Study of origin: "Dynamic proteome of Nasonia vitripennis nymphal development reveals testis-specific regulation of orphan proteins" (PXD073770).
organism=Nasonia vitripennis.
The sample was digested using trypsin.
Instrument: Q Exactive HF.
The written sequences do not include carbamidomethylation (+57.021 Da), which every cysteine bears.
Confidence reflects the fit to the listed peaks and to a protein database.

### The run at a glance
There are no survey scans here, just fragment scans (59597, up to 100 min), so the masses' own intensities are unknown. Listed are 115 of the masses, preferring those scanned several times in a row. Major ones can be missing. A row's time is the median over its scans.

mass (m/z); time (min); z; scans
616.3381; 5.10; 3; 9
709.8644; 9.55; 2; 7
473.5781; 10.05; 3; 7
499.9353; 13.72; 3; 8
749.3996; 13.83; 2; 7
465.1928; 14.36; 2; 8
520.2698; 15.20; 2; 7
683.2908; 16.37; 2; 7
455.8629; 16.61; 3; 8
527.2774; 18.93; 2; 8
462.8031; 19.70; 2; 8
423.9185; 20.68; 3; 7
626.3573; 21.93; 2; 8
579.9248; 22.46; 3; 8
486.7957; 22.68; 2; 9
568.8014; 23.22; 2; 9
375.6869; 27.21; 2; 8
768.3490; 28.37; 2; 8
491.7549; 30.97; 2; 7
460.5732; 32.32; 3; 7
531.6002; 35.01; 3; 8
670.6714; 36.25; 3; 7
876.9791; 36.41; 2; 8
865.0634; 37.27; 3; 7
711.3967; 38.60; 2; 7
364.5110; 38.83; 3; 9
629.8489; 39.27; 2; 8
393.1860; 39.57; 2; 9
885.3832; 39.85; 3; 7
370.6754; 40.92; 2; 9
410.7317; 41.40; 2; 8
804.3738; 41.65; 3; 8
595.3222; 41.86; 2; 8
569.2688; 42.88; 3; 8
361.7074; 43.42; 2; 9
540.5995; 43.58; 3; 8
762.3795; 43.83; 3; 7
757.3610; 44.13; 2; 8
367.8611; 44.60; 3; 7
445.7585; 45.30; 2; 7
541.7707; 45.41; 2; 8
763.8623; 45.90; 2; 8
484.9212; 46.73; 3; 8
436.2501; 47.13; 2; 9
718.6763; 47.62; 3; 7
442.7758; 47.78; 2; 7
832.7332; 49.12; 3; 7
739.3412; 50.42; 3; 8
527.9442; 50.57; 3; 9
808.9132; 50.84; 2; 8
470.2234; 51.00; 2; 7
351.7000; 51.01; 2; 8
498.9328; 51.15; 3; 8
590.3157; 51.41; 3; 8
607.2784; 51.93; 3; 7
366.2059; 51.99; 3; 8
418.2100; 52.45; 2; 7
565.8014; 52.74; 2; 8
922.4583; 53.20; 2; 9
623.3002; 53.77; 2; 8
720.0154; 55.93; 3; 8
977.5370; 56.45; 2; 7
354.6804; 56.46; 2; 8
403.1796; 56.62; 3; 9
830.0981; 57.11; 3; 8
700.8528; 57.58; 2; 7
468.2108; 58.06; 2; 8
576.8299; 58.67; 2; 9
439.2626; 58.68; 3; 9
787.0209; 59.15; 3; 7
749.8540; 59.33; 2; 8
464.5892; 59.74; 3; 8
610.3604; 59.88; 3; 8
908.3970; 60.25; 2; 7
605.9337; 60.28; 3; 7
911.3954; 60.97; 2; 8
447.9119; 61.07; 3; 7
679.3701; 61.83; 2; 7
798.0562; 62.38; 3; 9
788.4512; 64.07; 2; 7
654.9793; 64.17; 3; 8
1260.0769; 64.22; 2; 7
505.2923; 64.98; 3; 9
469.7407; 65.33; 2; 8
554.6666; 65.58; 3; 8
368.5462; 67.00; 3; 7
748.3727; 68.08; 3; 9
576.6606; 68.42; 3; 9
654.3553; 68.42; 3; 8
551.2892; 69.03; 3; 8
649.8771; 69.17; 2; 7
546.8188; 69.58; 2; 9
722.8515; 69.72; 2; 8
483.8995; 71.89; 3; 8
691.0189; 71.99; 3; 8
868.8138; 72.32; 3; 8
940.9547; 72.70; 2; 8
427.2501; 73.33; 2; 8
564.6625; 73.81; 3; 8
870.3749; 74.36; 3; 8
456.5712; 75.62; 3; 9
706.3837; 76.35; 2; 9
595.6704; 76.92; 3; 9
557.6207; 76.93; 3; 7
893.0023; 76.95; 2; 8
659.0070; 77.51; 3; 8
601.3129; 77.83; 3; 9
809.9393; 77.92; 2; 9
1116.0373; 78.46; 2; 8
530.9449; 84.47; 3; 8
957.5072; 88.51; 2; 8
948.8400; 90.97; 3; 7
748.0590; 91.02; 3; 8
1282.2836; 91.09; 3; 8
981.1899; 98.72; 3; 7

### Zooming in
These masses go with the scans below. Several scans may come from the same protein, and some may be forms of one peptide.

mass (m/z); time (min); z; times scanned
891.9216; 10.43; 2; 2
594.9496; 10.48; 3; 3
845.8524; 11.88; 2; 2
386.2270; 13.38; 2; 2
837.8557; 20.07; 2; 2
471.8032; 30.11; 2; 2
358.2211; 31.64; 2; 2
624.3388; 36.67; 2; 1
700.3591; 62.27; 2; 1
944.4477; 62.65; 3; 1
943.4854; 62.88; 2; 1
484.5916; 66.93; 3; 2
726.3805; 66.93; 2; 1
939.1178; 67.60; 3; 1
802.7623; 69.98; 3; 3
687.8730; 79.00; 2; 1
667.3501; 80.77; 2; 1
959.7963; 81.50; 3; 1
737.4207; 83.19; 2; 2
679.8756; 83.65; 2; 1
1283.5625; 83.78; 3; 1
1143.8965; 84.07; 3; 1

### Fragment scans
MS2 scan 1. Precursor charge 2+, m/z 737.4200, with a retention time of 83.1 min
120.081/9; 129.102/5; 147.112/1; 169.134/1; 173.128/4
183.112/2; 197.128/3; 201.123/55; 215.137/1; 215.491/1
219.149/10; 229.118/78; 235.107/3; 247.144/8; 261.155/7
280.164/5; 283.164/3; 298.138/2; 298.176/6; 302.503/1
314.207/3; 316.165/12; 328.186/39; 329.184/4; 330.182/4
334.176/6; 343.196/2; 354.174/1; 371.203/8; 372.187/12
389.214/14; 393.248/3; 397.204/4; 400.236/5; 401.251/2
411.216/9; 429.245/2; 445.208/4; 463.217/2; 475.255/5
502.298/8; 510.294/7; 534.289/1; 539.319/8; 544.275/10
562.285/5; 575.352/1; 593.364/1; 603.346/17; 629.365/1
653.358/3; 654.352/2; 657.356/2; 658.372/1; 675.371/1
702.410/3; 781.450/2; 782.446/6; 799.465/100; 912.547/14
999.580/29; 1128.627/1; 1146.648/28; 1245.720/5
Explained peaks: 147.112 = y1, 261.155 = y2, 389.214 = y3, 502.298 = y4, 603.346 = y5, 702.410 = y6, 799.465 = y7, 400.236 = y7²⁺, 912.547 = y8, 999.580 = y9, 1146.648 = y10, 1245.720 = y11, 229.118 = b2, 328.186 = b3, 475.255 = b4, 562.285 = b5, 675.371 = b6, 129.102 = y1-H2O, 371.203 = y3-H2O, 372.187 = y3-NH3, 343.196 = y6-NH3²⁺, 781.450 = y7-H2O, 782.446 = y7-NH3, 544.275 = b5-H2O, 657.356 = b6-H2O, 201.123 = a2, 534.289 = a5, 169.134 = internal PV-CO, 197.128 = internal PV, 215.137 = internal TI, 219.149 = internal VF-CO, 235.107 = internal FS, 247.144 = internal VF, 280.164 = internal SLP-H2O, 298.176 = internal SLP, 314.207 = internal VTI, 316.165 = internal VFS-H2O, 334.176 = internal VFS, 539.319 = internal PVTIQ, 653.358 = internal PVTIQN, 120.081 = imm(F)
Candidates, best first:
1) DIVFSLPVTIQNK (99%)
From: Malate dehydrogenase (100119291, A0A7M7G6L7)

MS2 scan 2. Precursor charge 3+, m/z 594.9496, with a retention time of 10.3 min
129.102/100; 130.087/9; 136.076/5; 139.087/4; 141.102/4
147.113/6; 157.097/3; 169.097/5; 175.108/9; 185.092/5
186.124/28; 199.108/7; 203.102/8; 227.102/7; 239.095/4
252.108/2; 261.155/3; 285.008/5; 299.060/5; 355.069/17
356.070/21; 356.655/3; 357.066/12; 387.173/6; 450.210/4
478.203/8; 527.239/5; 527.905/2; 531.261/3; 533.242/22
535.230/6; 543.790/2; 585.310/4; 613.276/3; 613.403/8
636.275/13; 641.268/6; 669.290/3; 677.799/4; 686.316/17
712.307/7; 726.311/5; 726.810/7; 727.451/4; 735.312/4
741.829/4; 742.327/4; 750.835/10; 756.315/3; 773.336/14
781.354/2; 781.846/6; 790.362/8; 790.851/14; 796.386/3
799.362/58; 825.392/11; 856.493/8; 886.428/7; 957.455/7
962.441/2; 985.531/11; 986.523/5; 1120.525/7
Explained peaks: 147.113 = y1, 261.155 = y2, 535.230 = y4, 636.275 = y5, 773.336 = y6, 387.173 = y6²⁺, 886.428 = y7, 957.455 = y8, 1120.525 = y9, 686.316 = y12²⁺, 750.835 = y13²⁺, 799.362 = y14²⁺, 533.242 = y14³⁺, 186.124 = b2, 129.102 = y1-H2O, 130.087 = y1-NH3, 756.315 = y6-NH3, 677.799 = y12-NH3²⁺, 741.829 = y13-H2O²⁺, 742.327 = y13-NH3²⁺, 790.362 = y14-H2O²⁺, 790.851 = y14-NH3²⁺, 169.097 = b2-NH3, 252.108 = internal GGH, 478.203 = internal PEGGH, 641.268 = internal PEGGHY, 136.076 = imm(Y)
Candidates, best first:
1) GKPEGGHYALHTCNNK (99%)
From: Fascin-like domain-containing protein (100120455, A0A7M7G902)

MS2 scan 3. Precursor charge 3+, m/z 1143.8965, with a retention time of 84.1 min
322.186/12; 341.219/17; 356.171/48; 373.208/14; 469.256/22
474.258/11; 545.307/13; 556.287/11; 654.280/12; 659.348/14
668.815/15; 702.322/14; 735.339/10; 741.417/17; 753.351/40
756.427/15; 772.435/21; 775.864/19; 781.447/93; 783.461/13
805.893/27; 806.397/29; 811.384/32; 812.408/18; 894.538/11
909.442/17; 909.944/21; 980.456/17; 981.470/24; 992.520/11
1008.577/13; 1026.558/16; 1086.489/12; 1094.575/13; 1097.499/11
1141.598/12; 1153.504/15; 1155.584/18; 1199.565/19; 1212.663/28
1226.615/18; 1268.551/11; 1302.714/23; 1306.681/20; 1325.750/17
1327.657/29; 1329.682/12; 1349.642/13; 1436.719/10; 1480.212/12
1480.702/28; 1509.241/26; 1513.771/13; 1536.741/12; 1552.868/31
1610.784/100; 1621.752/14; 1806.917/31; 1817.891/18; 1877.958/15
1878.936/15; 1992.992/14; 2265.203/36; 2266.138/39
Explained peaks: 322.186 = y2, 1026.558 = y8, 1141.598 = y9, 1327.657 = y11, 1610.784 = y13, 805.893 = y13²⁺, 1806.917 = y15, 1877.958 = y16, 1992.992 = y17, 1480.212 = y26²⁺, 1536.741 = y27²⁺, 356.171 = b3, 469.256 = b4, 556.287 = b5, 1086.489 = b10, 1199.565 = b11, 668.815 = b12²⁺, 775.864 = b14²⁺, 1621.752 = b15, 811.384 = b15²⁺, 1817.891 = b17, 909.442 = b17²⁺, 1480.702 = b27-NH3²⁺, 806.397 = y13²⁺+i, 909.944 = b17²⁺+i
Candidates, best first:
1) FAHLSASQDEIHVDAPVPWGEDTLFTLEFR picked at isotope +2 (90%)
From: Fascin-like domain-containing protein (100120455, A0A7M7G902)

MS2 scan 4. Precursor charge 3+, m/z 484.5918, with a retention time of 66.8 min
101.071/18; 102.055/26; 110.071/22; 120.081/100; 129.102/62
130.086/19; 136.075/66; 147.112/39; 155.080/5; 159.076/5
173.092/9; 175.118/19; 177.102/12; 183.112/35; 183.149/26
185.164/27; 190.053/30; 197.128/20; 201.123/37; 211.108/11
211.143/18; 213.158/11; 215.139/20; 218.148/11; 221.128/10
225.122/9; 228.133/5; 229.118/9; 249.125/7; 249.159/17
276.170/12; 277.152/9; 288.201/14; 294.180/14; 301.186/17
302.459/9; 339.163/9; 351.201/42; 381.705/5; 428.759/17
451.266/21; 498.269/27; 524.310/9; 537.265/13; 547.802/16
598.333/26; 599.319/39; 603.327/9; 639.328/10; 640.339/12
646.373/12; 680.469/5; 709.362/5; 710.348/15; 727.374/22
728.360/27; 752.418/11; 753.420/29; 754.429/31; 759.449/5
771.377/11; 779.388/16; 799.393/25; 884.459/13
Explained peaks: 147.112 = y1, 294.180 = y2, 351.201 = y3, 498.269 = y4, 599.319 = y5, 728.360 = y6, 799.393 = y7, 276.170 = b2, 129.102 = y1-H2O, 130.086 = y1-NH3, 277.152 = y2-NH3, 710.348 = y6-H2O, 102.055 = imm(E), 120.081 = imm(F), 136.075 = imm(Y)
Candidates, best first:
1) FKYLTAETFGFK (99%)
From: Fascin-like domain-containing protein (100120455, A0A7M7G902)

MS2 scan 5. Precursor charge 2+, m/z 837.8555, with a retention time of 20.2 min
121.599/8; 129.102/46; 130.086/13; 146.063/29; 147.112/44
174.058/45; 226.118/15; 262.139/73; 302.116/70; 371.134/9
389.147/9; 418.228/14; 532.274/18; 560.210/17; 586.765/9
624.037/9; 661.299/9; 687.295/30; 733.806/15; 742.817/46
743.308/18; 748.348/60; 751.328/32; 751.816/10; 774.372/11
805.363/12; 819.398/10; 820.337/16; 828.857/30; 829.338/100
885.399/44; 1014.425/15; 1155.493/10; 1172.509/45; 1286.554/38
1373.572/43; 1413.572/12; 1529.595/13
Explained peaks: 147.112 = y1, 262.139 = y2, 418.228 = y4, 532.274 = y5, 748.348 = y7, 885.399 = y8, 1172.509 = y11, 586.765 = y11²⁺, 1286.554 = y12, 1373.572 = y13, 687.295 = y13²⁺, 751.328 = y14²⁺, 174.058 = b1, 302.116 = b2, 389.147 = b3, 560.210 = b5, 1413.572 = b13, 129.102 = y1-H2O, 130.086 = y1-NH3, 1155.493 = y11-NH3, 742.817 = y14-NH3²⁺, 371.134 = b3-H2O, 146.063 = a1, 828.857 = p-H2O²⁺, 829.338 = p-NH3²⁺
Candidates, best first:
1) (+42.01)-MQSNGTEHSENGVDK (99%)
From: Fascin-like domain-containing protein (100120455, A0A7M7G902)

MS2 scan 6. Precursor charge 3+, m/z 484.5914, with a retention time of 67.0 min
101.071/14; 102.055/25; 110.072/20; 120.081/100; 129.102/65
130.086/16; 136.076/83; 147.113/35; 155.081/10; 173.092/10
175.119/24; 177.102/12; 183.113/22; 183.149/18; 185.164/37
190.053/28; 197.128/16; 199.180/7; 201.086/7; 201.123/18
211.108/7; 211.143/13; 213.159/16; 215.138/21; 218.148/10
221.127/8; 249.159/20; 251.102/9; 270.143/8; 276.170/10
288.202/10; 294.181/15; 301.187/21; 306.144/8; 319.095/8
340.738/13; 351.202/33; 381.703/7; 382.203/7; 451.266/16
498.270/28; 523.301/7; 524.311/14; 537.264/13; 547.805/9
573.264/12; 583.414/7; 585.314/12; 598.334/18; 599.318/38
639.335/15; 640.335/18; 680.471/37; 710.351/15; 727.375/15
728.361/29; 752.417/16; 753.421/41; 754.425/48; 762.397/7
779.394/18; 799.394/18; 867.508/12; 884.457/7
The same precursor as scan 4 and at about the same time. Shared peaks include scan 4's b2, y1, y2, y3, y4, y5, y6 and y7.
Explained peaks: 147.113 = y1, 294.181 = y2, 351.202 = y3, 498.270 = y4, 599.318 = y5, 728.361 = y6, 799.394 = y7, 276.170 = b2, 129.102 = y1-H2O, 130.086 = y1-NH3, 710.351 = y6-H2O, 306.144 = internal TFG, 102.055 = imm(E), 120.081 = imm(F), 136.076 = imm(Y)
Candidates, best first:
1) FKYLTAETFGFK (99%)
From: Fascin-like domain-containing protein (100120455, A0A7M7G902)

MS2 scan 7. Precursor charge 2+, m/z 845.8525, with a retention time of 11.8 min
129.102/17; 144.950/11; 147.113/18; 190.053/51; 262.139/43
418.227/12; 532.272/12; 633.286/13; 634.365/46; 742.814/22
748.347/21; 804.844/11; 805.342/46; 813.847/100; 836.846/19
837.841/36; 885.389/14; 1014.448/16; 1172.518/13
Against scan 5, the neutral mass is about 15.99 Da heavier. Shared peaks include that scan's y1, y2, y4, y5, y7 and y11. Shifted by that mass: that scan's b1 to 190.053.
Explained peaks: 147.113 = y1, 262.139 = y2, 418.227 = y4, 532.272 = y5, 748.347 = y7, 1014.448 = y9, 1172.518 = y11, 190.053 = b1, 129.102 = y1-H2O, 742.814 = y14-NH3²⁺, 813.847 = p-CH4SO²⁺, 836.846 = p-H2O²⁺
Candidates, best first:
1) (+42.01)-M(+15.99)QSNGTEHSENGVDK (99%)
From: Fascin-like domain-containing protein (100120455, A0A7M7G902)

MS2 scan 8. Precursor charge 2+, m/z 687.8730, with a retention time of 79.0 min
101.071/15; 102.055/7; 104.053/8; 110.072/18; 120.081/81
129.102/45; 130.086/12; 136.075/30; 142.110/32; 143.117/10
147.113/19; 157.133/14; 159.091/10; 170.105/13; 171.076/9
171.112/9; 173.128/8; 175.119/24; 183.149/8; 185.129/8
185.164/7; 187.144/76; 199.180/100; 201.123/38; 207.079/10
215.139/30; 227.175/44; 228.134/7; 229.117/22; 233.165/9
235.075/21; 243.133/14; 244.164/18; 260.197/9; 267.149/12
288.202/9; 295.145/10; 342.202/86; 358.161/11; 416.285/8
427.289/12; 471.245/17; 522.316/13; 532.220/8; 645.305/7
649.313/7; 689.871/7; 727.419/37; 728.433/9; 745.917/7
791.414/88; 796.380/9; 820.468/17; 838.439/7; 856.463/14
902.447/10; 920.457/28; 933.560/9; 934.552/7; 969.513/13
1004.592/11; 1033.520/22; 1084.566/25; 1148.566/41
Explained peaks: 147.113 = y1, 260.197 = y2, 416.285 = y4, 791.414 = y7, 920.457 = y8, 1148.566 = y10, 227.175 = b2, 342.202 = b3, 129.102 = y1-H2O, 130.086 = y1-NH3, 727.419 = y7-CH4SO, 856.463 = y8-CH4SO, 902.447 = y8-H2O, 1084.566 = y10-CH4SO, 199.180 = a2, 358.161 = internal DIE, 471.245 = internal LDIE, 645.305 = internal PMM(+15.99)GVL, 102.055 = imm(E), 104.053 = imm(M)
Candidates, best first:
1) LLDIEPMM(+15.99)GVLK (55%)
2) LLDIEPM(+15.99)MGVLK (45%)
From: Malate dehydrogenase (100119291, A0A7M7G6L7)

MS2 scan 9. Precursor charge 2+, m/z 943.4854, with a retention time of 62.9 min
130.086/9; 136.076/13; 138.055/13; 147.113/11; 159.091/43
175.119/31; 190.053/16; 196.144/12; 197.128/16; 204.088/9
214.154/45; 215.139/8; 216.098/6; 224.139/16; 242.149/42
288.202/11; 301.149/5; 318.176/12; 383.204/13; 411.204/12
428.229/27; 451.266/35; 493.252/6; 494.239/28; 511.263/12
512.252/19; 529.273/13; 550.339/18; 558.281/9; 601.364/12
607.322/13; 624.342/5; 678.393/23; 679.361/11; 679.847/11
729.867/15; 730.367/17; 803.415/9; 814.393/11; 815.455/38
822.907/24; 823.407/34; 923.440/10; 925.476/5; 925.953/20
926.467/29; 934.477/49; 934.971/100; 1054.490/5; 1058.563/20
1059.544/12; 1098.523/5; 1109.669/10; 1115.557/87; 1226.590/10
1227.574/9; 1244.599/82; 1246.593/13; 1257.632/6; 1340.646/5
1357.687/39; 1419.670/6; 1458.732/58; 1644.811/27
Explained peaks: 175.119 = y1, 288.202 = y2, 451.266 = y3, 550.339 = y4, 678.393 = y5, 815.455 = y6, 1115.557 = y9, 558.281 = y9²⁺, 1244.599 = y10, 1357.687 = y11, 1458.732 = y12, 729.867 = y12²⁺, 1644.811 = y13, 822.907 = y13²⁺, 242.149 = b2, 428.229 = b3, 529.273 = b4, 1098.523 = y9-NH3, 1226.590 = y10-H2O, 1227.574 = y10-NH3, 1340.646 = y11-NH3, 814.393 = y13-NH3²⁺, 224.139 = b2-H2O, 411.204 = b3-NH3, 511.263 = b4-H2O, 512.252 = b4-NH3, 1054.490 = b9-NH3, 214.154 = a2, 934.477 = p-H2O²⁺, 934.971 = p-NH3²⁺, 197.128 = internal TL-H2O, 215.139 = internal TL, 494.239 = internal EHQV, 136.076 = imm(Y), 159.091 = imm(W), 730.367 = y12²⁺+i, 823.407 = y13²⁺+i
Candidates, best first:
1) QLWTLEGNEHQVYLR (99%)
From: Fascin-like domain-containing protein (100120455, A0A7M7G902)

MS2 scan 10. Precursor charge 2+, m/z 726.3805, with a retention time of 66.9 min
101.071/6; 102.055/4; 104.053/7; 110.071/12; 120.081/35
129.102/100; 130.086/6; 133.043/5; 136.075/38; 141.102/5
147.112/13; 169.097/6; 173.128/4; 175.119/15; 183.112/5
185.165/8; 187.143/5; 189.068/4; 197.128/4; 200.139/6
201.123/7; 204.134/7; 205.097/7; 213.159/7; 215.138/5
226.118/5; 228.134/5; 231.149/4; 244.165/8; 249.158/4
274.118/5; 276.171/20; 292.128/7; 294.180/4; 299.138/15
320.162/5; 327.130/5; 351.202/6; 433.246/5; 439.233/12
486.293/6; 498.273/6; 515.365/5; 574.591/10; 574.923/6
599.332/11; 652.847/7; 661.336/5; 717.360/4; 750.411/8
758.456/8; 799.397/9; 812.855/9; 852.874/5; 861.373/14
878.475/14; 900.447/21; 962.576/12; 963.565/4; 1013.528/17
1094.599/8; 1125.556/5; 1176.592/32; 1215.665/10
The same neutral mass as scan 6, at another charge and at about the same time. The peaks in common include that scan's b2, y1, y2, y3, y4 and y7.
Explained peaks: 147.112 = y1, 294.180 = y2, 351.202 = y3, 498.273 = y4, 799.397 = y7, 900.447 = y8, 1013.528 = y9, 1176.592 = y10, 652.847 = y11²⁺, 276.171 = b2, 439.233 = b3, 129.102 = y1-H2O, 130.086 = y1-NH3, 102.055 = imm(E), 120.081 = imm(F), 136.075 = imm(Y)
Candidates, best first:
1) FKYLTAETFGFK (99%)
From: Fascin-like domain-containing protein (100120455, A0A7M7G902)

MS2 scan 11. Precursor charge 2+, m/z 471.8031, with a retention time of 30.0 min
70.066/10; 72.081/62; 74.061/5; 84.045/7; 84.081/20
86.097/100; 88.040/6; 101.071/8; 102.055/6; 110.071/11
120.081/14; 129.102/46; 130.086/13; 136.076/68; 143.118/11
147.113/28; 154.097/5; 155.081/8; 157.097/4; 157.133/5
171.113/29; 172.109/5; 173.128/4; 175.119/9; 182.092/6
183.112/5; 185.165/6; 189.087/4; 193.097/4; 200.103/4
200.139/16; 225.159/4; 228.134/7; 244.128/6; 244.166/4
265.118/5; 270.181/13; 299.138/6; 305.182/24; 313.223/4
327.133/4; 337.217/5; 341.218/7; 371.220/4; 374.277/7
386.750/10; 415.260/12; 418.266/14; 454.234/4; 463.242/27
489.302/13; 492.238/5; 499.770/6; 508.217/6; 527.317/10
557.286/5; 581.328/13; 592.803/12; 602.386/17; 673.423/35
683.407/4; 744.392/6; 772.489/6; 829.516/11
Explained peaks: 147.113 = y1, 374.277 = y3, 489.302 = y4, 602.386 = y5, 673.423 = y6, 337.217 = y6²⁺, 772.489 = y7, 386.750 = y7²⁺, 829.516 = y8, 415.260 = y8²⁺, 171.113 = b2, 270.181 = b3, 341.218 = b4, 129.102 = y1-H2O, 130.086 = y1-NH3, 143.118 = a2, 313.223 = a4, 157.097 = internal GV, 228.134 = internal GVA, 244.128 = internal DK, 72.081 = imm(V), 84.081 = imm(K-NH3), 86.097 = imm(L/I), 88.040 = imm(D)
Candidates, best first:
1) LGVAIDKVK (99%)
From: Malate dehydrogenase (100119291, A0A7M7G6L7)
Likely interfering peptide: QAYYIGTK (2+), giving 200.103 = b2, 305.182 = y3, 418.266 = y4, 581.328 = y5, 744.392 = y6

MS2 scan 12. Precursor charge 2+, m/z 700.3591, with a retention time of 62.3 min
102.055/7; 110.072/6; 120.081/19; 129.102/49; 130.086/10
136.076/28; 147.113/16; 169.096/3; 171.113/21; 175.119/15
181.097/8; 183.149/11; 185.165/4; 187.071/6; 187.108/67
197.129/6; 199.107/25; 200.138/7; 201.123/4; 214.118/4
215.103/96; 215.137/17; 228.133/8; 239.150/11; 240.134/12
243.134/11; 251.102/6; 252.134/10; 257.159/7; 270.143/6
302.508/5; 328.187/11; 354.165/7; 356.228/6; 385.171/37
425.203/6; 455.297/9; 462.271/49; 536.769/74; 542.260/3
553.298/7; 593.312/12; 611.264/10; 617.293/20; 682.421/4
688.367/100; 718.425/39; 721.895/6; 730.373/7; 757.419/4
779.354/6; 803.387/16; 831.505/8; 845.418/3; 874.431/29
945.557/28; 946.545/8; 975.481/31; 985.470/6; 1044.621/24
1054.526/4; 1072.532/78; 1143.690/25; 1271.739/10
Explained peaks: 147.113 = y1, 462.271 = y4, 688.367 = y6, 803.387 = y7, 874.431 = y8, 975.481 = y9, 1072.532 = y10, 536.769 = y10²⁺, 593.312 = y11²⁺, 215.103 = b2, 328.187 = b3, 129.102 = y1-H2O, 130.086 = y1-NH3, 1054.526 = y10-H2O, 187.108 = a2, 169.096 = internal PA, 171.113 = internal PT-CO, 181.097 = internal PT-H2O, 187.071 = internal AD, 199.107 = internal PT, 252.134 = internal PTA-H2O, 270.143 = internal PTA, 385.171 = internal PTAD, 542.260 = internal PEPAF, 611.264 = internal PTADPE, 102.055 = imm(E), 120.081 = imm(F)
Candidates, best first:
1) DVLPTADPEPAFK (99%)
From: Malate dehydrogenase (100119291, A0A7M7G6L7)
Likely interfering peptide: KQVVNIPSFIVR (2+), giving 175.119 = y1, 257.159 = b2, 356.228 = b3, 455.297 = b4, 682.421 = b6, 718.425 = y6, 831.505 = y7, 945.557 = y8, 1044.621 = y9, 1143.690 = y10, 1271.739 = y11

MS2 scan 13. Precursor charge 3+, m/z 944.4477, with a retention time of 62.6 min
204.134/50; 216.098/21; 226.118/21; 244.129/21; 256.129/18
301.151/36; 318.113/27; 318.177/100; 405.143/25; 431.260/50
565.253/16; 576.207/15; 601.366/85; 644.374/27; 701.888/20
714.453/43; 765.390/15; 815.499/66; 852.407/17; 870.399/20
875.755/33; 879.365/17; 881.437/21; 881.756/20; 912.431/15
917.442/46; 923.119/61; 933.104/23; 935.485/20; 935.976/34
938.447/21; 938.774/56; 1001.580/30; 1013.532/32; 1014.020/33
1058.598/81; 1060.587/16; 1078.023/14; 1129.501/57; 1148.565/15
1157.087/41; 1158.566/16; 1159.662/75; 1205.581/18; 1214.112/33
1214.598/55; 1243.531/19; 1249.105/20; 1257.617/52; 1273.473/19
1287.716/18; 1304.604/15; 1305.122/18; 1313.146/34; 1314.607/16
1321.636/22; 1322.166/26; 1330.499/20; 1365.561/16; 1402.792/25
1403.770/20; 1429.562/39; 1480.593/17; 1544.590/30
Explained peaks: 204.134 = y2, 318.177 = y3, 431.260 = y4, 601.366 = y6, 714.453 = y7, 815.499 = y8, 1001.580 = y9, 1058.598 = y10, 1159.662 = y11, 644.374 = y12²⁺, 1402.792 = y13, 701.888 = y13²⁺, 1013.532 = y19²⁺, 1078.023 = y20²⁺, 1157.087 = y22²⁺, 1214.112 = y23²⁺, 1257.617 = y24²⁺, 1321.636 = y25²⁺, 881.437 = y25³⁺, 318.113 = b2, 405.143 = b3, 576.207 = b5, 1273.473 = b11, 1330.499 = b12, 1429.562 = b13, 1544.590 = b14, 1314.607 = b24²⁺, 301.151 = y3-NH3, 935.976 = y18-H2O²⁺, 1148.565 = y22-NH3²⁺, 1205.581 = y23-NH3²⁺, 1249.105 = y24-NH3²⁺, 1313.146 = y25-NH3²⁺, 879.365 = b8-CH4SO, 1365.561 = b13-CH4SO, 1480.593 = b14-CH4SO, 923.119 = p-CH4SO³⁺, 938.447 = p-H2O³⁺, 938.774 = p-NH3³⁺, 216.098 = internal QS, 244.129 = internal DK
Candidates, best first:
1) (+42.01)-M(+15.99)QSNGTEHSENGVDKTGWTIGLINGK (99%)
From: Fascin-like domain-containing protein (100120455, A0A7M7G902)

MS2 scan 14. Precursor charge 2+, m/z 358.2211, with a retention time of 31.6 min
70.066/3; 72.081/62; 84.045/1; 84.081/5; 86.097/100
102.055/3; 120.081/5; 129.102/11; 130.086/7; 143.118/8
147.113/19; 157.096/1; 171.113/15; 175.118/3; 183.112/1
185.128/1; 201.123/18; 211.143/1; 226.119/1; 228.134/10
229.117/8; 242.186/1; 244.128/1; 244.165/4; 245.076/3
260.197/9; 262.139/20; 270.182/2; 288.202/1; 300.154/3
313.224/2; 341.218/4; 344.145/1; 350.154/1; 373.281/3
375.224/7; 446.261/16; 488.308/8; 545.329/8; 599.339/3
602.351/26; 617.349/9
Compared with scan 11, this peptide measures about 227.16 Da lighter. The peaks in common include that scan's b2, b3, b4 and y1. Moved by the same mass: scan 11's y4 to 262.139 (y2 here), y5 to 375.224 (y3 here), y6 to 446.261 (y4 here), y7 to 545.329 (y5 here), y8 to 602.351 (y6 here).
Explained peaks: 147.113 = y1, 262.139 = y2, 375.224 = y3, 446.261 = y4, 545.329 = y5, 602.351 = y6, 171.113 = b2, 270.182 = b3, 341.218 = b4, 129.102 = y1-H2O, 130.086 = y1-NH3, 244.128 = y2-H2O, 143.118 = a2, 242.186 = a3, 313.224 = a4, 157.096 = internal GV, 185.128 = internal AI, 201.123 = internal ID-CO, 228.134 = internal GVA, 229.117 = internal ID, 300.154 = internal AID, 72.081 = imm(V), 84.081 = imm(K-NH3), 86.097 = imm(L/I)
Candidates, best first:
1) LGVAIDK (99%)
From: Malate dehydrogenase (100119291, A0A7M7G6L7)

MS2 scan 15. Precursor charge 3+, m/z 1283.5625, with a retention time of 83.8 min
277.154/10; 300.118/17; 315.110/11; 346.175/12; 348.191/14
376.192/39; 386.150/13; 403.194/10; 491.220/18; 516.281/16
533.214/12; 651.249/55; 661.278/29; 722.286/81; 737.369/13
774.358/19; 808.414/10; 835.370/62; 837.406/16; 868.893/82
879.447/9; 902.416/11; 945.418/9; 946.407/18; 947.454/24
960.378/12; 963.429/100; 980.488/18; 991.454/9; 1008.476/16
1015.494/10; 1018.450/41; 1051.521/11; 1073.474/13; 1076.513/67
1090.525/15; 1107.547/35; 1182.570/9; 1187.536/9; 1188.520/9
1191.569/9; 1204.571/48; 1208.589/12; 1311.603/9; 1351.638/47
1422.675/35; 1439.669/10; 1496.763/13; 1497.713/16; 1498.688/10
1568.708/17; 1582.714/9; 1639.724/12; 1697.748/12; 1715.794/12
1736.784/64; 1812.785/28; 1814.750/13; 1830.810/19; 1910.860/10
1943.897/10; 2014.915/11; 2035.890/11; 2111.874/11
Explained peaks: 376.192 = y4, 491.220 = y5, 651.249 = y6, 722.286 = y7, 835.370 = y8, 963.429 = y9, 1076.513 = y10, 1204.571 = y11, 1351.638 = y12, 1422.675 = y13, 1582.714 = y14, 1639.724 = y15, 1736.784 = y16, 868.893 = y16²⁺, 2035.890 = y19, 1018.450 = y19²⁺, 277.154 = b2, 348.191 = b3, 837.406 = b7, 1008.476 = b9, 1107.547 = b10, 1208.589 = b11, 1568.708 = b14, 1697.748 = b15, 1812.785 = b16, 2111.874 = b19, 945.418 = y9-H2O, 946.407 = y9-NH3, 1187.536 = y11-NH3, 991.454 = b9-NH3, 1090.525 = b10-NH3, 1191.569 = b11-NH3, 300.118 = internal DPS, 315.110 = internal PGC, 386.150 = internal PGCA, 533.214 = internal PGCAF, 661.278 = internal PGCAFQ
Candidates, best first:
1) YLAVDQFGNVTCEAEDPSDPGCAFQIQLACDGSGR picked at isotope +1 (99%)
From: Fascin-like domain-containing protein (100120455, A0A7M7G902)

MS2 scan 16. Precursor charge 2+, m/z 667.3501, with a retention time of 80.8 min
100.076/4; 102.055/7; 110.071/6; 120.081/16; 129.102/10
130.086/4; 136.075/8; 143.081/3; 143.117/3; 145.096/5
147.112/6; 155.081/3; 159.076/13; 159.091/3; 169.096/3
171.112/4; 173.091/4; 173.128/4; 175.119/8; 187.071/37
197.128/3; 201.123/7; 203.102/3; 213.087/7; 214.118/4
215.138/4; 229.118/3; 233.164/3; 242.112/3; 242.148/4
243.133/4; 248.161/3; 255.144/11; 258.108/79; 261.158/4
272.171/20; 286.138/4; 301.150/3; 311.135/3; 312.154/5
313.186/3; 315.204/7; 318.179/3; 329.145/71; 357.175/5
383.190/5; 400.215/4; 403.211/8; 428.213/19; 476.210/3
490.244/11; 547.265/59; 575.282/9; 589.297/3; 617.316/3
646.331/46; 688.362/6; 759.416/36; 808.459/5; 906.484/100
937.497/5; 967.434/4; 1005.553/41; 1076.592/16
Explained peaks: 175.119 = y1, 272.171 = y2, 403.211 = y3, 490.244 = y4, 547.265 = y5, 646.331 = y6, 759.416 = y7, 906.484 = y8, 1005.553 = y9, 1076.592 = y10, 187.071 = b2, 258.108 = b3, 329.145 = b4, 428.213 = b5, 575.282 = b6, 688.362 = b7, 255.144 = y2-NH3, 311.135 = b4-H2O, 159.076 = a2, 301.150 = a4, 400.215 = a5, 143.081 = internal AA, 143.117 = internal AV-CO, 171.112 = internal AV, 214.118 = internal AAA, 233.164 = internal FL-CO, 242.148 = internal AAV, 261.158 = internal FL, 313.186 = internal AAAV, 318.179 = internal AVF, 120.081 = imm(F)
Candidates, best first:
1) DAAAVFLVGSMPR (99%)
From: Malate dehydrogenase (100119291, A0A7M7G6L7)

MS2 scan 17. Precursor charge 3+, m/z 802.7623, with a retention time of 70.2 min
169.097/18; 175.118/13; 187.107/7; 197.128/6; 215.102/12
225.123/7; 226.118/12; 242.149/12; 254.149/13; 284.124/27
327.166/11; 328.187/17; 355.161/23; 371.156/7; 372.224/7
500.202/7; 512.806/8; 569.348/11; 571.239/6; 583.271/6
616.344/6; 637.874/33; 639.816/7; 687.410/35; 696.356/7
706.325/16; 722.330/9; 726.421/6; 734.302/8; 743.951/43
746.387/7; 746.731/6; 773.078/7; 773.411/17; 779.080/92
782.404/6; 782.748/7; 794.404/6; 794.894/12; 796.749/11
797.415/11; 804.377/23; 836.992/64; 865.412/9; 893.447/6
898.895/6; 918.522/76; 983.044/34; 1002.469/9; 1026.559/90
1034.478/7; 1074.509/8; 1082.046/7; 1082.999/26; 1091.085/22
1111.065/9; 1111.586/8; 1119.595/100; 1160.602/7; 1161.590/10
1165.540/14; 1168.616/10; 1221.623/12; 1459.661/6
Explained peaks: 175.118 = y1, 726.421 = y6, 512.806 = y9²⁺, 569.348 = y10²⁺, 637.874 = y11²⁺, 687.410 = y12²⁺, 743.951 = y13²⁺, 836.992 = y14²⁺, 918.522 = y15²⁺, 983.044 = y16²⁺, 1026.559 = y17²⁺, 1091.085 = y18²⁺, 1119.595 = y19²⁺, 746.731 = y19³⁺, 779.080 = y20³⁺, 169.097 = b2, 226.118 = b3, 355.161 = b4, 571.239 = b6, 734.302 = b7, 1111.065 = y19-NH3²⁺, 327.166 = a4, 796.749 = p-H2O³⁺, 284.124 = internal PGE, 371.156 = internal PGES, 500.202 = internal PGESE
Candidates, best first:
1) APGESEYWLVHLAARPQVNLR (99%)
From: Fascin-like domain-containing protein (100120455, A0A7M7G902)
Likely interfering peptide: ATVLGATVNYPFPQK (2+), giving 372.224 = y3, 616.344 = y5, 893.447 = y7, 1221.623 = y11

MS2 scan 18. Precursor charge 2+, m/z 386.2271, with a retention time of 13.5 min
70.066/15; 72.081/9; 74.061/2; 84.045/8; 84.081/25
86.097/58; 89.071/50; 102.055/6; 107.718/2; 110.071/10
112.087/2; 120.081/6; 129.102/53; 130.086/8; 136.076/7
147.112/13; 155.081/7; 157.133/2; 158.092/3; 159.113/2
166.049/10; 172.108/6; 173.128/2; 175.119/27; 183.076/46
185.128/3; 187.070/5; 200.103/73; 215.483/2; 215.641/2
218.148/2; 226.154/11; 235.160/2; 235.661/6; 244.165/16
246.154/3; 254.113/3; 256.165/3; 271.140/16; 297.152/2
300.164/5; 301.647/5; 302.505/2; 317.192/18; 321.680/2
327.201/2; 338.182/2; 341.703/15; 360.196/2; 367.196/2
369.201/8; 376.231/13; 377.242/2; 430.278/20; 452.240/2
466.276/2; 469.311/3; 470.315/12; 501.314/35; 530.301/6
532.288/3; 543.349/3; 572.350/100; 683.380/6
Explained peaks: 175.119 = y1, 246.154 = y2, 317.192 = y3, 430.278 = y4, 215.641 = y4²⁺, 501.314 = y5, 572.350 = y6, 200.103 = b2, 271.140 = b3, 158.092 = y1-NH3, 300.164 = y3-NH3, 683.380 = y7-NH3, 183.076 = b2-NH3, 254.113 = b3-NH3, 172.108 = a2, 157.133 = internal AI-CO, 185.128 = internal AI, 256.165 = internal AAI, 327.201 = internal AAIA, 84.045 = imm(Q-NH3), 86.097 = imm(L/I), 112.087 = imm(R-NH3)
Candidates, best first:
1) AQAAIAAR (99%)
From: Malate dehydrogenase (100119291, A0A7M7G6L7)

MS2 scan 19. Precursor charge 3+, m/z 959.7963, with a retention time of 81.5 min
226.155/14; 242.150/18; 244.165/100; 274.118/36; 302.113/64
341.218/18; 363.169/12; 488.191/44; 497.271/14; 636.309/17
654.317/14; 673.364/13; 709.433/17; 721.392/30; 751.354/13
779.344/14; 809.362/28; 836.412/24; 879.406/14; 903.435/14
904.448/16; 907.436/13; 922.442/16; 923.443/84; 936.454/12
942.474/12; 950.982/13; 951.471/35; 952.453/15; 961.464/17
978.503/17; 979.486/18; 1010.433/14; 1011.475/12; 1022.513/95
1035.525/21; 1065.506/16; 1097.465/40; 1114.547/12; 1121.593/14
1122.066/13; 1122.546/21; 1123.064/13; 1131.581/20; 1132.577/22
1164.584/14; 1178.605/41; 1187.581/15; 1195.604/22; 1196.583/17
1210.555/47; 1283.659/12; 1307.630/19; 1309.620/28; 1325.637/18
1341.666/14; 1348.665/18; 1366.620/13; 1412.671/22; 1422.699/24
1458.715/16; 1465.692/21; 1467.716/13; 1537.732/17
Explained peaks: 244.165 = y2, 721.392 = y7, 836.412 = y8, 923.443 = y9, 1022.513 = y10, 1121.593 = y11, 1178.605 = y12, 1325.637 = y13, 1412.671 = y14, 1122.066 = y22²⁺, 302.113 = b2, 488.191 = b3, 1366.620 = b11, 1465.692 = b12, 226.155 = y2-H2O, 1307.630 = y13-H2O, 654.317 = y13-H2O²⁺, 1348.665 = y14-CH4SO, 274.118 = a2
Candidates, best first:
1) DWWFGTKPGQYVSM(+15.99)GVVSDGSYGIPK (90%)
From: Malate dehydrogenase (100119291, A0A7M7G6L7)

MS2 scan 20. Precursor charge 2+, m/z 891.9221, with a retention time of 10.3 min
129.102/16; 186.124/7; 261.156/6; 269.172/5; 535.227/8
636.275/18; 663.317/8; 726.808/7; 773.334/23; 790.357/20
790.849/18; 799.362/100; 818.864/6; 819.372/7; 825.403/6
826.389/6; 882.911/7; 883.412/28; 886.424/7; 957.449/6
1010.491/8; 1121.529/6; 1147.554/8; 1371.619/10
The same neutral mass as scan 2, at another charge and at about the same time. Shared peaks include scan 2's b2, y2, y4, y5, y6, y7, y8 and y14²⁺.
Explained peaks: 261.156 = y2, 535.227 = y4, 636.275 = y5, 773.334 = y6, 886.424 = y7, 957.449 = y8, 1371.619 = y12, 799.362 = y14²⁺, 186.124 = b2, 663.317 = b7, 826.389 = b8, 1010.491 = b10, 1147.554 = b11, 818.864 = b15²⁺, 129.102 = y1-H2O, 790.357 = y14-H2O²⁺, 790.849 = y14-NH3²⁺, 882.911 = p-H2O²⁺, 883.412 = p-NH3²⁺, 819.372 = b15²⁺+i
Candidates, best first:
1) GKPEGGHYALHTCNNK (99%)
From: Fascin-like domain-containing protein (100120455, A0A7M7G902)

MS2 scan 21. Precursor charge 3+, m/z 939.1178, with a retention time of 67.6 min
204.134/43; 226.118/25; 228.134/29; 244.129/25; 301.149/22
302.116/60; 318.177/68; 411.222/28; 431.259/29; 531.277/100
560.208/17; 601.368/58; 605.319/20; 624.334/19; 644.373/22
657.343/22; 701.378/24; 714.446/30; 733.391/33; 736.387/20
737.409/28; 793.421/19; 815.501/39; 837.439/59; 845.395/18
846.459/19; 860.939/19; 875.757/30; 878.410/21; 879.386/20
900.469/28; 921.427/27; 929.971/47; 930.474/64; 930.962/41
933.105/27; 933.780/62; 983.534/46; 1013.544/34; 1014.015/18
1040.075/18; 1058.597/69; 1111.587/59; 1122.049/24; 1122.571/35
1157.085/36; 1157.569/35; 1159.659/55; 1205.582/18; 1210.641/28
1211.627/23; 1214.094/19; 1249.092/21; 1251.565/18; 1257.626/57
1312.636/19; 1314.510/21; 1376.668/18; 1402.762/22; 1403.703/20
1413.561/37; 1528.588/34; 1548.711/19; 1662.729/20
Against scan 13, the neutral mass is about 15.99 Da lighter. Shared peaks include scan 13's y8, y10, y11, y12²⁺, y13, y22²⁺, y23²⁺ and y24²⁺. Shifted by that mass: scan 13's b2 to 302.116, b5 to 560.208, b12 to 1314.510, b13 to 1413.561, b14 to 1528.588.
Explained peaks: 204.134 = y2, 318.177 = y3, 431.259 = y4, 601.368 = y6, 714.446 = y7, 815.501 = y8, 1058.597 = y10, 1159.659 = y11, 644.373 = y12²⁺, 1402.762 = y13, 1157.085 = y22²⁺, 1214.094 = y23²⁺, 1257.626 = y24²⁺, 302.116 = b2, 560.208 = b5, 1314.510 = b12, 1413.561 = b13, 1528.588 = b14, 879.386 = b16²⁺, 301.149 = y3-NH3, 1205.582 = y23-NH3²⁺, 1249.092 = y24-NH3²⁺, 1312.636 = y25-H2O²⁺, 933.105 = p-H2O³⁺, 228.134 = internal IN, 244.129 = internal DK
Candidates, best first:
1) (+42.01)-MQSNGTEHSENGVDKTGWTIGLINGK (99%)
From: Fascin-like domain-containing protein (100120455, A0A7M7G902)

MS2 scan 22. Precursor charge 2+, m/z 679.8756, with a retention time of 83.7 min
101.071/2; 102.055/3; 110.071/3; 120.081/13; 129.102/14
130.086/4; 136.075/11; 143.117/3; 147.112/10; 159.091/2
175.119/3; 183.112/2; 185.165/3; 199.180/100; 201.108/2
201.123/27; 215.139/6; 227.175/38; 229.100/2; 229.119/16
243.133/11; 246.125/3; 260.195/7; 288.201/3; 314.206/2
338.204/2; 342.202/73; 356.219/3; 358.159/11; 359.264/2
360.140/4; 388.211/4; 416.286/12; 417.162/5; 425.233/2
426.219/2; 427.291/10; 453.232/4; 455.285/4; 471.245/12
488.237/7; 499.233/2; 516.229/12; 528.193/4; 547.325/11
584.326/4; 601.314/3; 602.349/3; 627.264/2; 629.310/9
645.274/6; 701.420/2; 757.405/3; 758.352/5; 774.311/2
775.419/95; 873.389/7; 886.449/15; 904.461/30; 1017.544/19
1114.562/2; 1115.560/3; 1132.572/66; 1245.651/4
Explained peaks: 147.112 = y1, 260.195 = y2, 359.264 = y3, 416.286 = y4, 547.325 = y5, 775.419 = y7, 388.211 = y7²⁺, 904.461 = y8, 1017.544 = y9, 1132.572 = y10, 1245.651 = y11, 227.175 = b2, 342.202 = b3, 455.285 = b4, 584.326 = b5, 129.102 = y1-H2O, 130.086 = y1-NH3, 886.449 = y8-H2O, 1114.562 = y10-H2O, 199.180 = a2, 314.206 = a3, 427.291 = a4, 201.123 = internal LD-CO, 215.139 = internal IE-CO, 229.100 = internal PM, 229.119 = internal LD, 243.133 = internal IE, 358.159 = internal DIE, 360.140 = internal PMM, 417.162 = internal PMMG, 471.245 = internal LDIE, 516.229 = internal PMMGV, 629.310 = internal PMMGVL, 102.055 = imm(E)
Candidates, best first:
1) LLDIEPMMGVLK (99%)
From: Malate dehydrogenase (100119291, A0A7M7G6L7)

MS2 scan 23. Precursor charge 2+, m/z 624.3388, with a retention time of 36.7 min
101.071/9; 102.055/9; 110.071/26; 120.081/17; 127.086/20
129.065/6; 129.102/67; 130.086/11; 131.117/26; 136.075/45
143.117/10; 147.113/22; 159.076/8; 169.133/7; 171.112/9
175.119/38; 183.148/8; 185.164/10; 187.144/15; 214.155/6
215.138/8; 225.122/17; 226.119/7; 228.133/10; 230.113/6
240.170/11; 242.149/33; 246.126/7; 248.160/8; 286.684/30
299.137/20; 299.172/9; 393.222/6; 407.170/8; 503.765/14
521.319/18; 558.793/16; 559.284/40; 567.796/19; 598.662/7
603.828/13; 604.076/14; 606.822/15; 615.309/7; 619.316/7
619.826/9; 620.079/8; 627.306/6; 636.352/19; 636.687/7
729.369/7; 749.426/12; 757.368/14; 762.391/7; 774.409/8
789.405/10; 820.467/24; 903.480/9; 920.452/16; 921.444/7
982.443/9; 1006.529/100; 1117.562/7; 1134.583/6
Explained peaks: 175.119 = y1, 393.222 = y3, 521.319 = y4, 636.352 = y5, 749.426 = y6, 820.467 = y7, 1006.529 = y9, 503.765 = y9²⁺, 1134.583 = y10, 567.796 = y10²⁺, 242.149 = b2, 299.172 = b3, 619.316 = y5-NH3, 1117.562 = y10-NH3, 558.793 = y10-H2O²⁺, 559.284 = y10-NH3²⁺, 225.122 = b2-NH3, 214.155 = a2, 101.071 = imm(Q), 102.055 = imm(E), 120.081 = imm(F)
Candidates, best first:
1) IQGEALDKFAR (99%)
From: Malate dehydrogenase (100119291, A0A7M7G6L7)

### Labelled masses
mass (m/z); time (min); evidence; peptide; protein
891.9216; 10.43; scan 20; GKPEGGHYALHTCNNK; Fascin-like domain-containing protein (A0A7M7G902)
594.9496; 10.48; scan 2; GKPEGGHYALHTCNNK; Fascin-like domain-containing protein (A0A7M7G902)
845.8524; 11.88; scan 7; (+42.01)-M(+15.99)QSNGTEHSENGVDK; Fascin-like domain-containing protein (A0A7M7G902)
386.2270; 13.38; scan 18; AQAAIAAR; Malate dehydrogenase (A0A7M7G6L7)
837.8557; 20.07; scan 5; (+42.01)-MQSNGTEHSENGVDK; Fascin-like domain-containing protein (A0A7M7G902)
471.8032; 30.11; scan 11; LGVAIDKVK; Malate dehydrogenase (A0A7M7G6L7)
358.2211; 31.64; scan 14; LGVAIDK; Malate dehydrogenase (A0A7M7G6L7)
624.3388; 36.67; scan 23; IQGEALDKFAR; Malate dehydrogenase (A0A7M7G6L7)
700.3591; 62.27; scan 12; DVLPTADPEPAFK; Malate dehydrogenase (A0A7M7G6L7)
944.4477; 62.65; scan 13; (+42.01)-M(+15.99)QSNGTEHSENGVDKTGWTIGLINGK; Fascin-like domain-containing protein (A0A7M7G902)
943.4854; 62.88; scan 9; QLWTLEGNEHQVYLR; Fascin-like domain-containing protein (A0A7M7G902)
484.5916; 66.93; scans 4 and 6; FKYLTAETFGFK; Fascin-like domain-containing protein (A0A7M7G902)
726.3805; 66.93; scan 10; FKYLTAETFGFK; Fascin-like domain-containing protein (A0A7M7G902)
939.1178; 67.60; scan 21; (+42.01)-MQSNGTEHSENGVDKTGWTIGLINGK; Fascin-like domain-containing protein (A0A7M7G902)
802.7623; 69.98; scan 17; APGESEYWLVHLAARPQVNLR; Fascin-like domain-containing protein (A0A7M7G902)
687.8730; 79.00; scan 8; LLDIEPMM(+15.99)GVLK (site uncertain); Malate dehydrogenase (A0A7M7G6L7)
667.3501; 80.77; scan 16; DAAAVFLVGSMPR; Malate dehydrogenase (A0A7M7G6L7)
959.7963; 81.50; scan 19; DWWFGTKPGQYVSM(+15.99)GVVSDGSYGIPK; Malate dehydrogenase (A0A7M7G6L7)
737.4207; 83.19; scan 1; DIVFSLPVTIQNK; Malate dehydrogenase (A0A7M7G6L7)
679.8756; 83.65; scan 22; LLDIEPMMGVLK; Malate dehydrogenase (A0A7M7G6L7)
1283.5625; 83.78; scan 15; YLAVDQFGNVTCEAEDPSDPGCAFQIQLACDGSGR picked at isotope +1; Fascin-like domain-containing protein (A0A7M7G902)
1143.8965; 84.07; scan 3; FAHLSASQDEIHVDAPVPWGEDTLFTLEFR picked at isotope +2; Fascin-like domain-containing protein (A0A7M7G902)

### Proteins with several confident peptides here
- Scans 1, 8, 11, 12, 14, 16, 18, 19, 22 and 23: 9 peptides of Malate dehydrogenase (100119291, A0A7M7G6L7). These scans cover residues 40-51, 67-92, 111-121, 163-179 and 256-294 of its 332 residues.
- Scans 2, 3, 4, 5, 6, 7, 9, 10, 13, 15, 17, 20 and 21: 8 peptides of Fascin-like domain-containing protein (100120455, A0A7M7G902). These scans cover residues 1-38, 50-64, 70-104, 129-149, 156-185 and 195-210 of its 517 residues.